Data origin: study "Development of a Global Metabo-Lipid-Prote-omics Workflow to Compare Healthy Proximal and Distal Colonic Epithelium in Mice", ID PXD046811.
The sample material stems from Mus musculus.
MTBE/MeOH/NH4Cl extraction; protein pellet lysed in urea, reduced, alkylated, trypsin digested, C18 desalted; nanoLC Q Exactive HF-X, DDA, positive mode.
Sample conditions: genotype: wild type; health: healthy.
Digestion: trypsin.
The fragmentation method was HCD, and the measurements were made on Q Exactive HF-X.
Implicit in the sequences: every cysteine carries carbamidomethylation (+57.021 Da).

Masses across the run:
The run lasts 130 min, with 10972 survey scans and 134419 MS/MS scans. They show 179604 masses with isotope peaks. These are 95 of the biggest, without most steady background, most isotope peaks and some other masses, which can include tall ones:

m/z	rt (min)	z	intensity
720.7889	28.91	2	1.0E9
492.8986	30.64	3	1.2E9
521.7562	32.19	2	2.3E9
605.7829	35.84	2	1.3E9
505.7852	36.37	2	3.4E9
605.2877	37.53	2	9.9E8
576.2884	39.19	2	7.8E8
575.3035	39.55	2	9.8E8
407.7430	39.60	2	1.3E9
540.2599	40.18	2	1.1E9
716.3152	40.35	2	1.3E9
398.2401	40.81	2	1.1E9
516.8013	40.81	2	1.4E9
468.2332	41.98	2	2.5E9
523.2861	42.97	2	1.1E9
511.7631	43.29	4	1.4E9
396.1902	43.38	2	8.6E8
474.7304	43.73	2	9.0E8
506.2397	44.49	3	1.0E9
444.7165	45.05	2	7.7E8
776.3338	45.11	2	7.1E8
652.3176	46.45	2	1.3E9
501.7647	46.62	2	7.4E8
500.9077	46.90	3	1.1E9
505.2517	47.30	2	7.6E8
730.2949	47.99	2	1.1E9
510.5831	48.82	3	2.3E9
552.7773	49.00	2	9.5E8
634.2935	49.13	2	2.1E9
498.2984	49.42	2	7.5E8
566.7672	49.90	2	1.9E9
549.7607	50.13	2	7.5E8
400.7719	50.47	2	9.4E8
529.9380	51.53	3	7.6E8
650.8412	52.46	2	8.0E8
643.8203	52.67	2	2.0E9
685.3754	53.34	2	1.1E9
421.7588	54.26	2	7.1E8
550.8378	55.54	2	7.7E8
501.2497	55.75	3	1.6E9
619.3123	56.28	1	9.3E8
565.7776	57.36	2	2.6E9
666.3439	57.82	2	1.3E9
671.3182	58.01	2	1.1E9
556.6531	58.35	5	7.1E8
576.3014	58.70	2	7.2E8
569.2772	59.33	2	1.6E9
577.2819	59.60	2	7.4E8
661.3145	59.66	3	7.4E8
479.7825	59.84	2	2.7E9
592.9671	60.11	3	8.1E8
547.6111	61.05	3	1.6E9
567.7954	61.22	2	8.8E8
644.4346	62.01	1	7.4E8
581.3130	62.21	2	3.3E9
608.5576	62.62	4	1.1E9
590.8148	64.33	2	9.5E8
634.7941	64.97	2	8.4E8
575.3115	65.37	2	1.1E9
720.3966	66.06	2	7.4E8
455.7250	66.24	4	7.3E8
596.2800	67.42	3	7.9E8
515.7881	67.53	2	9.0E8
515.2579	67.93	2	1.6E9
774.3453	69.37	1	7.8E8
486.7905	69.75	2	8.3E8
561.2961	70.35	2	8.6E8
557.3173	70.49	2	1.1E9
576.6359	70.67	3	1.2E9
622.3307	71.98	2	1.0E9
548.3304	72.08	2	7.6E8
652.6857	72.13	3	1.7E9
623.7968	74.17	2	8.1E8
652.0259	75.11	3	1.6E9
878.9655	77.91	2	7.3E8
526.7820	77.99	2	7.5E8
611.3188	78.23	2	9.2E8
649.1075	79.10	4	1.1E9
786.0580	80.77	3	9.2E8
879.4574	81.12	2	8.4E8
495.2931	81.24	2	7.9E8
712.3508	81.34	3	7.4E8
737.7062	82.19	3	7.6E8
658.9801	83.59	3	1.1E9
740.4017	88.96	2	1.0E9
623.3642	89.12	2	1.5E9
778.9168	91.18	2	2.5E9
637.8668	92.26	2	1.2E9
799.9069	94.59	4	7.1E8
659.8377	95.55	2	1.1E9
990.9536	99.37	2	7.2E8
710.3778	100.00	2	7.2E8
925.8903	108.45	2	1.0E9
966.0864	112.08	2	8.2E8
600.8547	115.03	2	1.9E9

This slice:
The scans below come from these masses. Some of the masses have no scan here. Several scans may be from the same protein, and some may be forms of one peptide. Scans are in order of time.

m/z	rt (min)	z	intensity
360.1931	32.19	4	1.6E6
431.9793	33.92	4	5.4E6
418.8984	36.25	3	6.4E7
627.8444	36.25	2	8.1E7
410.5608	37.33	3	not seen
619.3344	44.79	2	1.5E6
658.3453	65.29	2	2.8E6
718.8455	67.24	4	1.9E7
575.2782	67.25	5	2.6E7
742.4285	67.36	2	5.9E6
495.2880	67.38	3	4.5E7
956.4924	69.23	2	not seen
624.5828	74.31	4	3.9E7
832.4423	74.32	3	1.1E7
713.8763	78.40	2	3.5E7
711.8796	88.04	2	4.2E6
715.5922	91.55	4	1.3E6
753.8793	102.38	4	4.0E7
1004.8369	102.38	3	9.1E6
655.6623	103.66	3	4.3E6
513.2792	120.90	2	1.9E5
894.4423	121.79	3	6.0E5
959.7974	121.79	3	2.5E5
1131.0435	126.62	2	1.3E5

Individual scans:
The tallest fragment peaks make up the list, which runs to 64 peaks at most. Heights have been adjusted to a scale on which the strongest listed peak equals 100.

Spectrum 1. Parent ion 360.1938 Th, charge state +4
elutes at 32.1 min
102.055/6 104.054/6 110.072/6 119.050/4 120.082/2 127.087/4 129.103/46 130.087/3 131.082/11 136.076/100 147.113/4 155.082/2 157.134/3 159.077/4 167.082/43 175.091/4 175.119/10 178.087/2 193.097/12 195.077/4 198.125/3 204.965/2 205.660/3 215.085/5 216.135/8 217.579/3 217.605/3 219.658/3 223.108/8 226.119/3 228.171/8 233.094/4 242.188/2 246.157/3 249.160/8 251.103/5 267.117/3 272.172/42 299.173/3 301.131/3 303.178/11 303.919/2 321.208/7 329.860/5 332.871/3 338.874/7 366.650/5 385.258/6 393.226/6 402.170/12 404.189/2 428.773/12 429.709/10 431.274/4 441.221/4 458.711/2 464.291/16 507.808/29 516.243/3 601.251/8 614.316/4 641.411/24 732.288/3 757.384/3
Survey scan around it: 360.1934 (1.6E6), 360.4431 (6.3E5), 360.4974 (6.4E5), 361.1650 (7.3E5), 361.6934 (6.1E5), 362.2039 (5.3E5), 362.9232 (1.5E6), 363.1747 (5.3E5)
Candidates:
#1 EMYSASKPLKGAR - very high
Protein: Adenosylhomocysteinase (Ahcy, P50247)
Peak labels:
175.119,y1
246.157,y2
303.178,y3
431.274,y4
641.411,y6
321.208,y6^2
385.258,y7^2
428.773,y8^2
464.291,y9^2
507.808,y10^2
338.874,y10^3
393.226,y11^3
102.055,a1
233.094,a2
131.082,int. SA-28
159.077,int. SA
198.125,int. SK-18
216.135,int. SK
223.108,int. YS-28
242.188,int. LK
251.103,int. YS
104.054,imm. M
136.076,imm. Y

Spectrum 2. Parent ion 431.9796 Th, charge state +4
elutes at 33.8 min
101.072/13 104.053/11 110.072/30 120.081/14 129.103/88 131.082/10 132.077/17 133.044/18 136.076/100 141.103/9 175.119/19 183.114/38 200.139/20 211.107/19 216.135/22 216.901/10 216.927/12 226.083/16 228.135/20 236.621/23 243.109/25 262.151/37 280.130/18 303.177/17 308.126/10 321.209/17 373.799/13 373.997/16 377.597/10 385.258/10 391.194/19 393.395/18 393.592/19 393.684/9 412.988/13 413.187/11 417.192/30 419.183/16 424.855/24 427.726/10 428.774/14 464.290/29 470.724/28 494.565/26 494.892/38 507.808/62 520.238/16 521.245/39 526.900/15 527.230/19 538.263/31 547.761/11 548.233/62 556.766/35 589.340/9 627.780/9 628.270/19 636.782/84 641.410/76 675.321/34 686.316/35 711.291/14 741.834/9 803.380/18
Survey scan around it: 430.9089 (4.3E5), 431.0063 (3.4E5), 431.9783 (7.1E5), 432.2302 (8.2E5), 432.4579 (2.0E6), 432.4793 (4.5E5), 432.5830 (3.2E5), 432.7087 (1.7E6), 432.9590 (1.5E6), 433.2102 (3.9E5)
Relative to scan 1, the neutral mass is about 287.14 Da heavier. Shared peaks include scan 1's y1, y3, y6, y6^2, y7^2, y8^2, y9^2 and y10^2.
Candidates:
#1 MREMYSASKPLKGAR - very high
Protein: Adenosylhomocysteinase (Ahcy, P50247)
Peak labels:
175.119,y1
303.177,y3
641.410,y6
321.209,y6^2
385.258,y7^2
428.774,y8^2
464.290,y9^2
507.808,y10^2
589.340,y11^2
417.192,b3
548.233,b4
711.291,b5
520.238,a4
427.726,precursor-17^4
104.053,imm. M
136.076,imm. Y
Probably mixed in: LNQVCATHQHFESR (4+, m/z 432.46): b2 228.135, y2 262.151, y3 391.194, y4 538.263, y5 675.321, y6 803.380

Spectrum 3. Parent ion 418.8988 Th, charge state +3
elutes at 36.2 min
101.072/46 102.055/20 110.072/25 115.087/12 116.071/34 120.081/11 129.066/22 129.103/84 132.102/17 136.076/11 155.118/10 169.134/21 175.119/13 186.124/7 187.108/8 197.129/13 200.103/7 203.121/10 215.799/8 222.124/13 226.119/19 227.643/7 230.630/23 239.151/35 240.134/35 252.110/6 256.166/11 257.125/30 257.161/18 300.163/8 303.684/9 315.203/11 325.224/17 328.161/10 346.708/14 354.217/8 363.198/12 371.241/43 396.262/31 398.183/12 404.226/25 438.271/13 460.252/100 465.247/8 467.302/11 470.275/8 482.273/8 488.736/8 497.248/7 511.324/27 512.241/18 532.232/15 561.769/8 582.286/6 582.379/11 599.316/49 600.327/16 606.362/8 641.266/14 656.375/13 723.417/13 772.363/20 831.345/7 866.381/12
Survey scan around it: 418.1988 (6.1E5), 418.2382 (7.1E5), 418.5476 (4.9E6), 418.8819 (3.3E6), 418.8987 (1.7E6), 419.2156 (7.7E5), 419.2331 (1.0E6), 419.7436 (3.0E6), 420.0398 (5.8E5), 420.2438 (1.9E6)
Candidates:
#1 KNNLEPVPSTR - very high
Protein: Villin-1 (Vil1, Q62468)
Peak labels:
175.119,y1
363.198,y3
460.252,y4
230.630,y4^2
656.375,y6
470.275,b4
599.316,b5
300.163,b5^2
226.119,b2-17
582.286,b5-17
102.055,imm. E

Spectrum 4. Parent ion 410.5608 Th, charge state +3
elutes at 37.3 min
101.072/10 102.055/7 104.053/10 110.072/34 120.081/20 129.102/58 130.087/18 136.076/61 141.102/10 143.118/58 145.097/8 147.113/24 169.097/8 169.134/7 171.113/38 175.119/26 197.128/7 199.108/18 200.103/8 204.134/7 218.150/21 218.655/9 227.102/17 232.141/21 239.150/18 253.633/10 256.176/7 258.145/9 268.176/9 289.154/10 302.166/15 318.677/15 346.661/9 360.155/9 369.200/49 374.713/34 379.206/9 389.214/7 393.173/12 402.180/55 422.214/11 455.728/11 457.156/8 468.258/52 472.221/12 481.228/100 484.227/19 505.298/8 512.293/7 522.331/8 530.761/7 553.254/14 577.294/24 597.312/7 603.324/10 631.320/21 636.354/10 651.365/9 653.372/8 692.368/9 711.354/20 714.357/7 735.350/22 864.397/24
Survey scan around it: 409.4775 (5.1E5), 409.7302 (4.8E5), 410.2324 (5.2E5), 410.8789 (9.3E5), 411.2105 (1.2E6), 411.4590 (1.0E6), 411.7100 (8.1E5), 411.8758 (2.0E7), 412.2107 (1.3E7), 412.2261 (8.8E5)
Candidates:
#1 KRPVGDPFDAK - high
Protein: Retinaldehyde dehydrogenase 3 (Aldh1a3, Q9JHW9)
Peak labels:
147.113,y1
218.150,y2
577.294,y5
289.154,y5^2
346.661,y6^2
653.372,b6
129.102,y1-18
130.087,y1-17
268.176,b2-17
636.354,b6-17
318.677,b6-17^2
120.081,imm. F
Probably mixed in: VRPDYTAQNLDHGR (4+, m/z 411.21): y1 175.119, y2 232.141, b2 256.176, y3 369.200, b4 468.258, y4 484.227, y5 597.312, b5 631.320, y6 711.354

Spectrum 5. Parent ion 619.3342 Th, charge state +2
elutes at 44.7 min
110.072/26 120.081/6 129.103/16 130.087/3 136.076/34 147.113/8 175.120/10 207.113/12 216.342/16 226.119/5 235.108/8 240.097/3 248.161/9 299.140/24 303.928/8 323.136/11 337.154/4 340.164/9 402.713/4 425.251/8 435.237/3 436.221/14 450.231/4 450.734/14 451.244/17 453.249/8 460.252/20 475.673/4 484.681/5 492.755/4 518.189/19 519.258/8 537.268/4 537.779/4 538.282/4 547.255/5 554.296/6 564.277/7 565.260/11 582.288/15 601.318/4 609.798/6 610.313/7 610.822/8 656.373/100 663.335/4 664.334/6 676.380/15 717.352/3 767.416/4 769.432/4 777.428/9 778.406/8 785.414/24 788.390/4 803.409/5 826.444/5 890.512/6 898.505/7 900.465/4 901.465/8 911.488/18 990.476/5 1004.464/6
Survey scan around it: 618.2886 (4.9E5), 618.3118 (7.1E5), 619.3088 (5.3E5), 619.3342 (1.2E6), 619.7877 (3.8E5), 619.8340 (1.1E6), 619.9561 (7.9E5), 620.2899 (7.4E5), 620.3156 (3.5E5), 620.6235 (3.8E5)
Compared with scan 3, this peptide measures about 17.02 Da lighter. The peaks in common include that scan's y1, y4 and y6. Moved by the same mass: that scan's b4 to 453.249, b5 to 582.288.
Candidates:
#1 KNN(-nh3)LEPVPSTR - low
#2 KN(-nh3)NLEPVPSTR - very low
Protein: Villin-1 (Vil1, Q62468), if the peptide is right
Peak labels (top candidate):
175.120,y1
460.252,y4
656.373,y6
785.414,y7
898.505,y8
340.164,b3
453.249,b4
582.288,b5
778.406,b7
767.416,y7-18
226.119,b2-17
323.136,b3-17
435.237,b4-18
436.221,b4-17
564.277,b5-18
565.260,b5-17
425.251,a4
554.296,a5
610.822,precursor-17^2

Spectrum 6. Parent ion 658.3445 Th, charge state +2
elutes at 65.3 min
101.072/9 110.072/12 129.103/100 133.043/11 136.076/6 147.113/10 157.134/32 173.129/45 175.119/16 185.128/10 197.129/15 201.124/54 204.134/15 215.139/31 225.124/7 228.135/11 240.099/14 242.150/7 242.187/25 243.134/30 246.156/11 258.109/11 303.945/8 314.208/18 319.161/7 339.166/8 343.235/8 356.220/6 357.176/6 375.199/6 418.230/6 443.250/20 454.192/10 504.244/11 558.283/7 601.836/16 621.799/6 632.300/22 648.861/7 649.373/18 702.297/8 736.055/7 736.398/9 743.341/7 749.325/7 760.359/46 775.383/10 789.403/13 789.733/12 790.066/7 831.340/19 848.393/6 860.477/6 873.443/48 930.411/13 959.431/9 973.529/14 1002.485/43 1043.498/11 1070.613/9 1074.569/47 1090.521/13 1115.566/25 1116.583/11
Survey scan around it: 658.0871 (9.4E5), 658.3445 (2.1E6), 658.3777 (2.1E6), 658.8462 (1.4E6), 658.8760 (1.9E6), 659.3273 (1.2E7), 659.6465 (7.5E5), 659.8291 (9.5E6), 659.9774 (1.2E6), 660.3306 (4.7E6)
Candidates:
#1 SLLEIQQEEAR - very high
Protein: GRB10-interacting GYF protein 2 (Gigyf2, Q6Y7W8)
Peak labels:
175.119,y1
246.156,y2
375.199,y3
504.244,y4
632.300,y5
760.359,y6
873.443,y7
1002.485,y8
1115.566,y9
558.283,y9^2
201.124,b2
314.208,b3
443.250,b4
173.129,a2
356.220,int. LLE
101.072,imm. Q
Probably mixed in: IKTVVEEVVDGK (2+, m/z 658.38): y1 147.113, y2 204.134, b2 242.187, y3 319.161, b3 343.235, y4 418.230, y7 775.383, y10 1074.569

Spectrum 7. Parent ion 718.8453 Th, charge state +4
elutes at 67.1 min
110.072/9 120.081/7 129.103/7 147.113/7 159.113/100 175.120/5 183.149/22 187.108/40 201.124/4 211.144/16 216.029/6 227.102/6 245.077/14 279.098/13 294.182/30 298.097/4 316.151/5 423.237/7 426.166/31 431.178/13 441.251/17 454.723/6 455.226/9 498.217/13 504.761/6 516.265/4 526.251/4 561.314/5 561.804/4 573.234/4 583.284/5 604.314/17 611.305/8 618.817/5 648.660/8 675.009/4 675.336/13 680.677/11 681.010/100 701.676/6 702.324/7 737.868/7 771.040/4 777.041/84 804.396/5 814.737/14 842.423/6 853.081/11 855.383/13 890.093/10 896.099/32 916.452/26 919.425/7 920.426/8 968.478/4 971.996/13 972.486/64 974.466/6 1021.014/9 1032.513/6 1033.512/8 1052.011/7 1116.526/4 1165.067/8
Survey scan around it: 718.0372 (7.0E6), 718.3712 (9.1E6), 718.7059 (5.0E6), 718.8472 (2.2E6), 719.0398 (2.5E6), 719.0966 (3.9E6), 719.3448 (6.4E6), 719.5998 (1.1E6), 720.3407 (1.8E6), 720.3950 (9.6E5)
Candidates:
#1 SVEDLPEGVDPSRKEEHLSTEDFTR - high
Protein: Villin-1 (Vil1, Q62468)
Peak labels:
175.120,y1
423.237,y3
855.383,y7
968.478,y8
916.452,y15^2
611.305,y15^3
1052.011,y18^2
701.676,y18^3
1116.526,y19^2
1165.067,y20^2
777.041,y20^3
814.737,y21^3
853.081,y22^3
896.099,y23^3
187.108,b2
316.151,b3
431.178,b4
526.251,b5-18
159.113,a2
183.149,int. LP-28
201.124,int. LS
211.144,int. LP
227.102,int. PE
245.077,int. ED
498.217,int. PEGVD
110.072,imm. H
120.081,imm. F

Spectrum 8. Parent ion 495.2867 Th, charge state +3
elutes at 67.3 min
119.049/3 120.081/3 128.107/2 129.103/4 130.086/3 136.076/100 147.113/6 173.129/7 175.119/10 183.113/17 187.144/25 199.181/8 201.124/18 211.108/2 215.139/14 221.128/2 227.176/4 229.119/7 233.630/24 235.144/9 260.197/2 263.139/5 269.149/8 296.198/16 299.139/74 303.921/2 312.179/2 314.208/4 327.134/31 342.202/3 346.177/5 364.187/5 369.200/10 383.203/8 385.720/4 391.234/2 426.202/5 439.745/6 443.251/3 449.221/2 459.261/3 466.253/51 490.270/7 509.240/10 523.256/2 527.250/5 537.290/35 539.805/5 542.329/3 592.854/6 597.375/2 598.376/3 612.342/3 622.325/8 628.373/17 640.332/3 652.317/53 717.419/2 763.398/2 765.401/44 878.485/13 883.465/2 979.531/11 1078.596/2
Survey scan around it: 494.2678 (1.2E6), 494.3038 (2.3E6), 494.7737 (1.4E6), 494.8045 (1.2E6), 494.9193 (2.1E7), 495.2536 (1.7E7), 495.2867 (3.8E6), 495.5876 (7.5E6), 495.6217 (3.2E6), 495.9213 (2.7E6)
Candidates:
#1 EVATRPLTQDLLK - high
Protein: Villin-1 (Vil1, Q62468)
Peak labels:
147.113,y1
260.197,y2
187.144,y3^2
717.419,y6
542.329,y9^2
592.854,y10^2
628.373,y11^2
229.119,b2
129.103,y1-18
130.086,y1-17
211.108,b2-18
979.531,b9-17
490.270,b9-17^2
201.124,a2

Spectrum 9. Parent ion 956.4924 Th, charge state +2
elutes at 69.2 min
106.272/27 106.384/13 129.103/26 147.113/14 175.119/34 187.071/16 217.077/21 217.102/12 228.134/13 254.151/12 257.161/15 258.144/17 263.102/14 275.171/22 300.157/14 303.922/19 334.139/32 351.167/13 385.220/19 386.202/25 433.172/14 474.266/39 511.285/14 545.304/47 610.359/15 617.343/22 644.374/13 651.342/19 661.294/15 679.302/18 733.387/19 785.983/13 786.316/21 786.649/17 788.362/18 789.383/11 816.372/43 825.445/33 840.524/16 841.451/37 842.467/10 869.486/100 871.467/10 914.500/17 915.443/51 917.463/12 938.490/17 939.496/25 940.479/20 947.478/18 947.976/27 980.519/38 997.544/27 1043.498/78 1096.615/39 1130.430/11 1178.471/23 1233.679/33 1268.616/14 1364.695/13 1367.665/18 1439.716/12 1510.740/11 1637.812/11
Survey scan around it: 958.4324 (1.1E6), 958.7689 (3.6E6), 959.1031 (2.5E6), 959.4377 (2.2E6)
Candidates:
#1 FDALTMHVQPQVAAQQK - very high
Protein: Villin-1 (Vil1, Q62468)
Peak labels:
147.113,y1
275.171,y2
474.266,y4
545.304,y5
644.374,y6
869.486,y8
997.544,y9
1096.615,y10
1233.679,y11
617.343,y11^2
1364.695,y12
733.387,y13^2
825.445,y15^2
263.102,b2
334.139,b3
816.372,b7
915.443,b8
1043.498,b9
1268.616,b11
1367.665,b12
1637.812,b15
129.103,y1-18
257.161,y2-18
258.144,y2-17
385.220,y3-18
386.202,y3-17
980.519,y9-17
661.294,b6-18
947.478,precursor-18^2
947.976,precursor-17^2
187.071,int. DA
228.134,int. VQ
300.157,int. DAL

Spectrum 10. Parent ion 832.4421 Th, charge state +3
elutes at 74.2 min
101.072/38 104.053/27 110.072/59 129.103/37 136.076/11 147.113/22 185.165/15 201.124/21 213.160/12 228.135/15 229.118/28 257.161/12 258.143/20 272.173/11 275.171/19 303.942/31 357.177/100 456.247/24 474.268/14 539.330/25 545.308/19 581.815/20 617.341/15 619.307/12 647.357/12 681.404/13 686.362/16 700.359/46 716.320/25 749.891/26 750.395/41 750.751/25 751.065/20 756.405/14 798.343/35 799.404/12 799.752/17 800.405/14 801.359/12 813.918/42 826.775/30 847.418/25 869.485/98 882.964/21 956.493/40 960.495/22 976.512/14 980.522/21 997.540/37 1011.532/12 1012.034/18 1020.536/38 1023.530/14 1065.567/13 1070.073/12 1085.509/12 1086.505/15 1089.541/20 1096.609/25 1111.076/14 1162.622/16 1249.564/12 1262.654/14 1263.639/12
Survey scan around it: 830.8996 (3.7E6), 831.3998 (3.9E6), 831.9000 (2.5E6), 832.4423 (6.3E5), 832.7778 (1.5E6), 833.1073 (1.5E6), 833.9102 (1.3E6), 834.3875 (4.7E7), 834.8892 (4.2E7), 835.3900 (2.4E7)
Relative to scan 9, the neutral mass is about 583.33 Da heavier. Shared peaks include scan 9's y1, y2, y4, y5, y8, y9, y10 and y11^2.
Candidates:
#1 VEQVKFDALTMHVQPQVAAQQK - very high
Protein: Villin-1 (Vil1, Q62468)
Peak labels:
147.113,y1
275.171,y2
474.268,y4
545.308,y5
869.485,y8
997.540,y9
1096.609,y10
617.341,y11^2
882.964,y16^2
956.493,y17^2
1020.536,y18^2
1070.073,y19^2
756.405,y20^3
229.118,b2
357.177,b3
456.247,b4
1262.654,b11
700.359,b12^2
749.891,b13^2
813.918,b14^2
1011.532,b18^2
1111.076,b20^2
129.103,y1-18
257.161,y2-18
258.143,y2-17
980.522,y9-17
1012.034,y18-17^2
201.124,a2
826.775,precursor-17^3
228.135,int. QV
101.072,imm. Q
104.053,imm. M
110.072,imm. H
750.395,b13^2 13C
Probably mixed in: MSGDWELEVNGTEAK (2+, m/z 833.37): y6 619.307, y8 847.418, y9 960.495, y10 1089.541

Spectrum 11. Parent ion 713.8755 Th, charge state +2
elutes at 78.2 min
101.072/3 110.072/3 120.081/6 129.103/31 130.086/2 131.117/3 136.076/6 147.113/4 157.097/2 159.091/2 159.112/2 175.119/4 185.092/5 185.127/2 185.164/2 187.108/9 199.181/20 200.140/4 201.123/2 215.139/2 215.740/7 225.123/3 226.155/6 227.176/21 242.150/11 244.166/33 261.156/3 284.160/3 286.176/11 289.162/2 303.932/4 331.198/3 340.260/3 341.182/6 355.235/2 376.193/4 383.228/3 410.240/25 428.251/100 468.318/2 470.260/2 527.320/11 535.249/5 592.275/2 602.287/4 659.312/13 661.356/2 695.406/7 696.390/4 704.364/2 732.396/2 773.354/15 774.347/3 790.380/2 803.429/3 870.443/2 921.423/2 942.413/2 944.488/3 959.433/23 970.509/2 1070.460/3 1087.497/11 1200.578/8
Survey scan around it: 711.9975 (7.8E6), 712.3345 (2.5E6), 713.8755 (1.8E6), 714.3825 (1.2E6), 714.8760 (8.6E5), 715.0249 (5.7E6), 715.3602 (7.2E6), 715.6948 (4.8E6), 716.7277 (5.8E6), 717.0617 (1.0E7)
Candidates:
#1 LIIQWNGPESNR - very high
Protein: Villin-1 (Vil1, Q62468)
Peak labels:
175.119,y1
289.162,y2
376.193,y3
602.287,y5
659.312,y6
773.354,y7
959.433,y8
1087.497,y9
1200.578,y10
227.176,b2
340.260,b3
468.318,b4
942.413,y8-17
1070.460,y9-17
535.249,y9-18^2
592.275,y10-17^2
199.181,a2
355.235,int. IIQ
101.072,imm. Q
159.091,imm. W

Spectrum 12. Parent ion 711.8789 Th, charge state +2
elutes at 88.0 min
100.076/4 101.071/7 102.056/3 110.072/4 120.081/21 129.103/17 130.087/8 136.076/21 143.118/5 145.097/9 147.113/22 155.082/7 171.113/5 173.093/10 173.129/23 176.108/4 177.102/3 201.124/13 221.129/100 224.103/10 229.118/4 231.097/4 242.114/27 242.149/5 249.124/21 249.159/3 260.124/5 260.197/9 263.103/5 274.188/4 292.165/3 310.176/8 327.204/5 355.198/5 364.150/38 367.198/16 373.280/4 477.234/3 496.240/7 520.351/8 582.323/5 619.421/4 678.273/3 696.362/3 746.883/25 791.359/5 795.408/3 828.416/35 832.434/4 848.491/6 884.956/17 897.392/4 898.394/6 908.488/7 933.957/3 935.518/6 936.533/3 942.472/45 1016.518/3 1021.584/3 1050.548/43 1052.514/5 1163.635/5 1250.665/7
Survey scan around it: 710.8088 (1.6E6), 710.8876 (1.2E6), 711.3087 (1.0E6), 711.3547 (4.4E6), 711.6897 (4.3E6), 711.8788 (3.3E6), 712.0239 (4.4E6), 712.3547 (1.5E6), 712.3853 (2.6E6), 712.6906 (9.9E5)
Candidates:
#1 ATSLN(deam)SNDVFILK - very high
Protein: Villin-1 (Vil1, Q62468)
Peak labels:
147.113,y1
260.197,y2
373.280,y3
520.351,y4
619.421,y5
848.491,y7
935.518,y8
1050.548,y9
1163.635,y10
582.323,y10^2
1250.665,y11
173.093,b2
260.124,b3
129.103,y1-18
130.087,y1-17
155.082,b2-18
242.114,b3-18
355.198,b4-18
145.097,a2
120.081,imm. F

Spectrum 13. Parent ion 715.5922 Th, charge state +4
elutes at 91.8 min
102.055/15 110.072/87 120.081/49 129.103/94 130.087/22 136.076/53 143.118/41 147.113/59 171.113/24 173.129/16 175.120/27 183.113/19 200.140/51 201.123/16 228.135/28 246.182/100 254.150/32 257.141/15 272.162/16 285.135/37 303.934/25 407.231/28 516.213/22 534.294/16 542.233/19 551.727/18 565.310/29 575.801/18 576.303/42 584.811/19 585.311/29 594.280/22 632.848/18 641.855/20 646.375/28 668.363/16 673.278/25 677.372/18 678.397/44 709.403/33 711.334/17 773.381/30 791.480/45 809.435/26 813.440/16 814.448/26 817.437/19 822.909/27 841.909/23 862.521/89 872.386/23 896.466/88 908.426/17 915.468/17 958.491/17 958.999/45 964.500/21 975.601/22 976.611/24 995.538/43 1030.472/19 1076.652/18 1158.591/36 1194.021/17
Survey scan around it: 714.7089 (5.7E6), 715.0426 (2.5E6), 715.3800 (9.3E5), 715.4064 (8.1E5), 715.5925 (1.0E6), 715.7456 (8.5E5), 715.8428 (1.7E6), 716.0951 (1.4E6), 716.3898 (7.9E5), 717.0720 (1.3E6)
Candidates:
#1 HFEQMKDDAIVCNIGHFDVEIDVK - very high
Protein: Adenosylhomocysteinase (Ahcy, P50247)
Peak labels:
147.113,y1
246.182,y2
817.437,y7
964.500,y8
1158.591,y10
773.381,y13^2
822.909,y14^2
285.135,b2
542.233,b4
673.278,b5
516.213,b8^2
551.727,b9^2
129.103,y1-18
130.087,y1-17
257.141,a2
711.334,precursor-17^4
102.055,imm. E
110.072,imm. H
120.081,imm. F

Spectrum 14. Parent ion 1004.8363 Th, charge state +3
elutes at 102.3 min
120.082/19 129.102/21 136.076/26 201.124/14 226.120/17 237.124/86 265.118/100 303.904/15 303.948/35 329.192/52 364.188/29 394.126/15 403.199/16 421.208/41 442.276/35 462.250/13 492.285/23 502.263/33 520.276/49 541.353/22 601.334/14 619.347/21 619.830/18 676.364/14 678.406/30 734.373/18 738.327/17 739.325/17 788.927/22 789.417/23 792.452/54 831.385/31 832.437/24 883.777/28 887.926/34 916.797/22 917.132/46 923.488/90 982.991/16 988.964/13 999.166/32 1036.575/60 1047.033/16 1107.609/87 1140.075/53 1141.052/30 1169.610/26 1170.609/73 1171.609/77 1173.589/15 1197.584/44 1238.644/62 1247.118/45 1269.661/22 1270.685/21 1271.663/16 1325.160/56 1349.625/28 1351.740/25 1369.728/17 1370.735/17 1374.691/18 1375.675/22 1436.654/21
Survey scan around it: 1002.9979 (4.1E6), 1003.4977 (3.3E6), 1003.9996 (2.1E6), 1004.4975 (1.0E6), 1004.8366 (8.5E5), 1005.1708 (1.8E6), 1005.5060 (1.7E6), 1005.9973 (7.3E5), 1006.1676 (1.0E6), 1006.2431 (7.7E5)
Candidates:
#1 TYVGVVDGEKEGDSPQLMAIMNHVLGPR - very high
Protein: Villin-1 (Vil1, Q62468)
Peak labels:
329.192,y3
442.276,y4
541.353,y5
678.406,y6
792.452,y7
923.488,y8
462.250,y8^2
1036.575,y9
1107.609,y10
1238.644,y11
619.830,y11^2
1351.740,y12
676.364,y12^2
788.927,y14^2
832.437,y15^2
982.991,y18^2
1047.033,y19^2
1140.075,y21^2
1197.584,y22^2
1247.118,y23^2
1325.160,y25^2
883.777,y25^3
1374.691,y26^2
916.797,y26^3
265.118,b2
364.188,b3
421.208,b4
520.276,b5
619.347,b6
734.373,b7
1349.625,b13
1436.654,b14
831.385,b16^2
887.926,b17^2
988.964,b19^2
403.199,b4-18
502.263,b5-18
601.334,b6-18
237.124,a2
492.285,a5
999.166,precursor-17^3
226.120,int. PQ
136.076,imm. Y
917.132,y26^3 13C

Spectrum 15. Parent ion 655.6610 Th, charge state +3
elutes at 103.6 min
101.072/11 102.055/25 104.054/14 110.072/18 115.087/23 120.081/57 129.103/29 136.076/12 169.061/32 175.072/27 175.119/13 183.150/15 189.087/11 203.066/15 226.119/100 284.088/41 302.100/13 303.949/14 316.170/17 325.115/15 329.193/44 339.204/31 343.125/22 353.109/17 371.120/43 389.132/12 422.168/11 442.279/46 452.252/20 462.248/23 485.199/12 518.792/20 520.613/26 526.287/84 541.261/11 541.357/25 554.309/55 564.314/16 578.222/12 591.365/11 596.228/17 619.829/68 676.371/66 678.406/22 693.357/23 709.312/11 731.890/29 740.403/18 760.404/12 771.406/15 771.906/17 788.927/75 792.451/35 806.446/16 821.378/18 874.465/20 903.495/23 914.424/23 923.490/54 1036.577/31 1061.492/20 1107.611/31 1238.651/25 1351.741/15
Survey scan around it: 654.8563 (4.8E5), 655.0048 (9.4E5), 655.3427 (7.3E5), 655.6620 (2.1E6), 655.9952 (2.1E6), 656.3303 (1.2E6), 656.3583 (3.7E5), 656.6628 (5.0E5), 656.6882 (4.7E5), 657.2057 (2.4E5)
Against scan 14, this peptide measures about 1047.53 Da lighter. Shared peaks include that scan's y8^2, y9, y10, y11, y11^2, y12, y12^2 and y14^2. Shifted by that mass: that scan's b13 to 302.100 (b3 here), b14 to 389.132 (b4 here).
Candidates:
#1 EGDSPQLMAIMNHVLGPR - very high
Protein: Villin-1 (Vil1, Q62468)
Peak labels:
175.119,y1
329.193,y3
442.279,y4
678.406,y6
792.451,y7
923.490,y8
462.248,y8^2
1036.577,y9
518.792,y9^2
1107.611,y10
554.309,y10^2
1238.651,y11
619.829,y11^2
1351.741,y12
676.371,y12^2
740.403,y13^2
788.927,y14^2
302.100,b3
389.132,b4
731.890,y13-17^2
169.061,b2-18
284.088,b3-18
371.120,b4-18
596.228,b6-18
709.312,b7-18
102.055,a1
175.072,int. DS-28
203.066,int. DS
226.119,int. PQ
316.170,int. LMA
339.204,int. PQL
101.072,imm. Q
104.054,imm. M
110.072,imm. H

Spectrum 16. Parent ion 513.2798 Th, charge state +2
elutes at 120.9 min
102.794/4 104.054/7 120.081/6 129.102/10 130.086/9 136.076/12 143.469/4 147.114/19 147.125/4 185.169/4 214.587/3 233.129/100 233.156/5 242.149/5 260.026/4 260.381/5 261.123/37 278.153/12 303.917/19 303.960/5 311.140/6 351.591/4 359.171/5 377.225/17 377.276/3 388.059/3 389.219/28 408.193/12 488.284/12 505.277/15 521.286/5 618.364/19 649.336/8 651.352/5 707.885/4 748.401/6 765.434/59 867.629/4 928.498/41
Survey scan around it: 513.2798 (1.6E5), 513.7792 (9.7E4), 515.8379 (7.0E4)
Candidates:
#1 YPFICVVK - moderate
#2 PYFICVVK - very low
Protein: Interleukin-1 receptor type 1 (Il1r1, P13504), if the peptide is right
Peak labels (top candidate):
147.114,y1
505.277,y4
618.364,y5
765.434,y6
261.123,b2
408.193,b3
521.286,b4
129.102,y1-18
130.086,y1-17
748.401,y6-17
233.129,a2
120.081,imm. F
136.076,imm. Y

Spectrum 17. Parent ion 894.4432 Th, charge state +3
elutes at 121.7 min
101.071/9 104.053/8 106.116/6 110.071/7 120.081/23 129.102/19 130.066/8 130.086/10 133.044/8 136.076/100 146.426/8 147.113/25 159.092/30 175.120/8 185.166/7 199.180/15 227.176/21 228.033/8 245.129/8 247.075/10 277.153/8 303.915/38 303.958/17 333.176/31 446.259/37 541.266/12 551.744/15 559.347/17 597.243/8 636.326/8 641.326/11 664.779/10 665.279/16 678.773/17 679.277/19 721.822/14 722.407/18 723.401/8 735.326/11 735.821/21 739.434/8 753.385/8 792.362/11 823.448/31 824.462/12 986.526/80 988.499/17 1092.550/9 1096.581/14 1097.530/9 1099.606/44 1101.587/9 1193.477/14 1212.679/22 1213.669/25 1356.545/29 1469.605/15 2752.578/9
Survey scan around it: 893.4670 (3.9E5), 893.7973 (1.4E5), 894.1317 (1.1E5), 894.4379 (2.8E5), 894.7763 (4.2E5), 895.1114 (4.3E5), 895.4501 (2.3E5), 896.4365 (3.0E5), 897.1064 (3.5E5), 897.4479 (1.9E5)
Candidates:
#1 WLGHFYGGDCYLLLYTYLIGEK - very high
Protein: Villin-1 (Vil1, Q62468)
Peak labels:
147.113,y1
333.176,y3
446.259,y4
559.347,y5
722.407,y6
823.448,y7
986.526,y8
1099.606,y9
1212.679,y10
641.326,b5
1193.477,b10
597.243,b10^2
1356.545,b11
678.773,b11^2
1469.605,b12
735.326,b12^2
129.102,y1-18
130.086,y1-17
130.066,y2-17^2
199.180,int. LL-28
227.176,int. LL
277.153,int. YL
541.266,int. LYTY
110.071,imm. H
120.081,imm. F
133.044,imm. C(cam)
136.076,imm. Y
159.092,imm. W
679.277,b11^2 13C

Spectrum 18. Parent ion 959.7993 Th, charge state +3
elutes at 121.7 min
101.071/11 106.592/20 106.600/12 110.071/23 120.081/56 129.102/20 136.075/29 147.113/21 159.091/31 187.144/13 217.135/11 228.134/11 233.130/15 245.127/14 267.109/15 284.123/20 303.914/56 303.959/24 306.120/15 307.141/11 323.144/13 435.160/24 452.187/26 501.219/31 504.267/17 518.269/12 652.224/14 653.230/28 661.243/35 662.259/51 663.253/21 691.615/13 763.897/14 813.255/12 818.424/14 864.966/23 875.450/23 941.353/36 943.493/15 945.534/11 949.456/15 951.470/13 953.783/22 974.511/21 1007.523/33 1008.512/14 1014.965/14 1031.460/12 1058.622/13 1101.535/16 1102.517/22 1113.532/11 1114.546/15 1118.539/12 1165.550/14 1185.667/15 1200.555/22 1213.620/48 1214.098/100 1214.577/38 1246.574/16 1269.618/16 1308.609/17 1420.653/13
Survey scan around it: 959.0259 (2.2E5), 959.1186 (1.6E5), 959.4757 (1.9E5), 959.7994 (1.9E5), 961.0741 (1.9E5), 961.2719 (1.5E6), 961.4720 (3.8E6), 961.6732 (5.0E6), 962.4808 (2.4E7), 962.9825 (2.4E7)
Candidates:
#1 QGHEPPTFTGWFLAWDPFKWSNTK - low
Protein: Villin-1 (Vil1, Q62468), if the peptide is right
Peak labels:
147.113,y1
1007.523,y8
504.267,y8^2
323.144,b3
452.187,b4
129.102,y1-18
1269.618,y21-17^2
306.120,b3-17
435.160,b4-17
1113.532,b19-17^2
101.071,a1
953.783,precursor-18^3
110.071,imm. H
120.081,imm. F
159.091,imm. W

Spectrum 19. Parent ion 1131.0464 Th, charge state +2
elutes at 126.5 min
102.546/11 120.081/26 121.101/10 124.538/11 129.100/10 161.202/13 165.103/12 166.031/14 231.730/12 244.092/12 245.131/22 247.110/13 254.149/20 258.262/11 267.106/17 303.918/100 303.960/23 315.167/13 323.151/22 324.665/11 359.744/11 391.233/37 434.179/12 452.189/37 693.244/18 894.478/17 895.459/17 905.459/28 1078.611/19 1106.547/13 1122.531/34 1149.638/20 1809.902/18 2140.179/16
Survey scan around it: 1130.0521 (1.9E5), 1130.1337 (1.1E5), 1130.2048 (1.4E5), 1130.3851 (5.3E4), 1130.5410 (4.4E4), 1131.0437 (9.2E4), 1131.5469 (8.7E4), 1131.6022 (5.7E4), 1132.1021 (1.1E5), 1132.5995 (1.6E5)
Candidates:
#1 QGHEPPTFTGWFLAWDPFK - low
Protein: Villin-1 (Vil1, Q62468), if the peptide is right
Peak labels:
391.233,y3
1809.902,y15
905.459,y15^2
323.151,b3
452.189,b4
434.179,b4-18
1122.531,precursor-17^2
120.081,imm. F

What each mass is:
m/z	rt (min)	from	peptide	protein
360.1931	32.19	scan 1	EMYSASKPLKGAR	Ahcy
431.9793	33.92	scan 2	MREMYSASKPLKGAR	Ahcy
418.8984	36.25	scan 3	KNNLEPVPSTR	Vil1
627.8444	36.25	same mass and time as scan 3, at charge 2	KNNLEPVPSTR	Vil1
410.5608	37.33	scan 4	KRPVGDPFDAK	Aldh1a3
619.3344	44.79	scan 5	KNN(-nh3)LEPVPSTR (uncertain)	Vil1, if the peptide is right
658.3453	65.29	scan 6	SLLEIQQEEAR	Gigyf2
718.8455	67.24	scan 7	SVEDLPEGVDPSRKEEHLSTEDFTR	Vil1
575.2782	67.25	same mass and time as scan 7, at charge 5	SVEDLPEGVDPSRKEEHLSTEDFTR	Vil1
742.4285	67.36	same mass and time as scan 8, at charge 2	EVATRPLTQDLLK	Vil1
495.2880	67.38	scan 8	EVATRPLTQDLLK	Vil1
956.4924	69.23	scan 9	FDALTMHVQPQVAAQQK	Vil1
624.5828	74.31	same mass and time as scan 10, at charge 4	VEQVKFDALTMHVQPQVAAQQK	Vil1
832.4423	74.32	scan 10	VEQVKFDALTMHVQPQVAAQQK	Vil1
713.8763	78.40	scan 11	LIIQWNGPESNR	Vil1
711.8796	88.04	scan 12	ATSLN(deam)SNDVFILK	Vil1
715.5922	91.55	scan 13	HFEQMKDDAIVCNIGHFDVEIDVK	Ahcy
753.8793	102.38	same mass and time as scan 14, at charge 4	TYVGVVDGEKEGDSPQLMAIMNHVLGPR	Vil1
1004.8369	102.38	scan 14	TYVGVVDGEKEGDSPQLMAIMNHVLGPR	Vil1
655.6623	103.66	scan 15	EGDSPQLMAIMNHVLGPR	Vil1
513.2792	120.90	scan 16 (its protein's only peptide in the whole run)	YPFICVVK (uncertain)	Il1r1, if the peptide is right (rests on one peptide)
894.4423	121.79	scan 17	WLGHFYGGDCYLLLYTYLIGEK	Vil1
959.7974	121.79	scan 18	QGHEPPTFTGWFLAWDPFKWSNTK (uncertain)	Vil1, if the peptide is right
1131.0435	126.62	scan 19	QGHEPPTFTGWFLAWDPFK (uncertain)	Vil1, if the peptide is right

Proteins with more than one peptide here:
- Scans 1, 2 and 13: 3 peptides of Adenosylhomocysteinase (Ahcy, P50247). These scans cover residues 35-49 and 286-309 of its 432 residues.
- Scans 3, 7, 8, 9, 10, 11, 12, 14, 15 and 17: 10 peptides of Villin-1 (Vil1, Q62468). These scans cover residues 173-184, 206-233, 269-281, 370-391, 417-438, 506-516, 537-549 and 776-800 of its 827 residues. Scans 5, 18 and 19 may belong here too.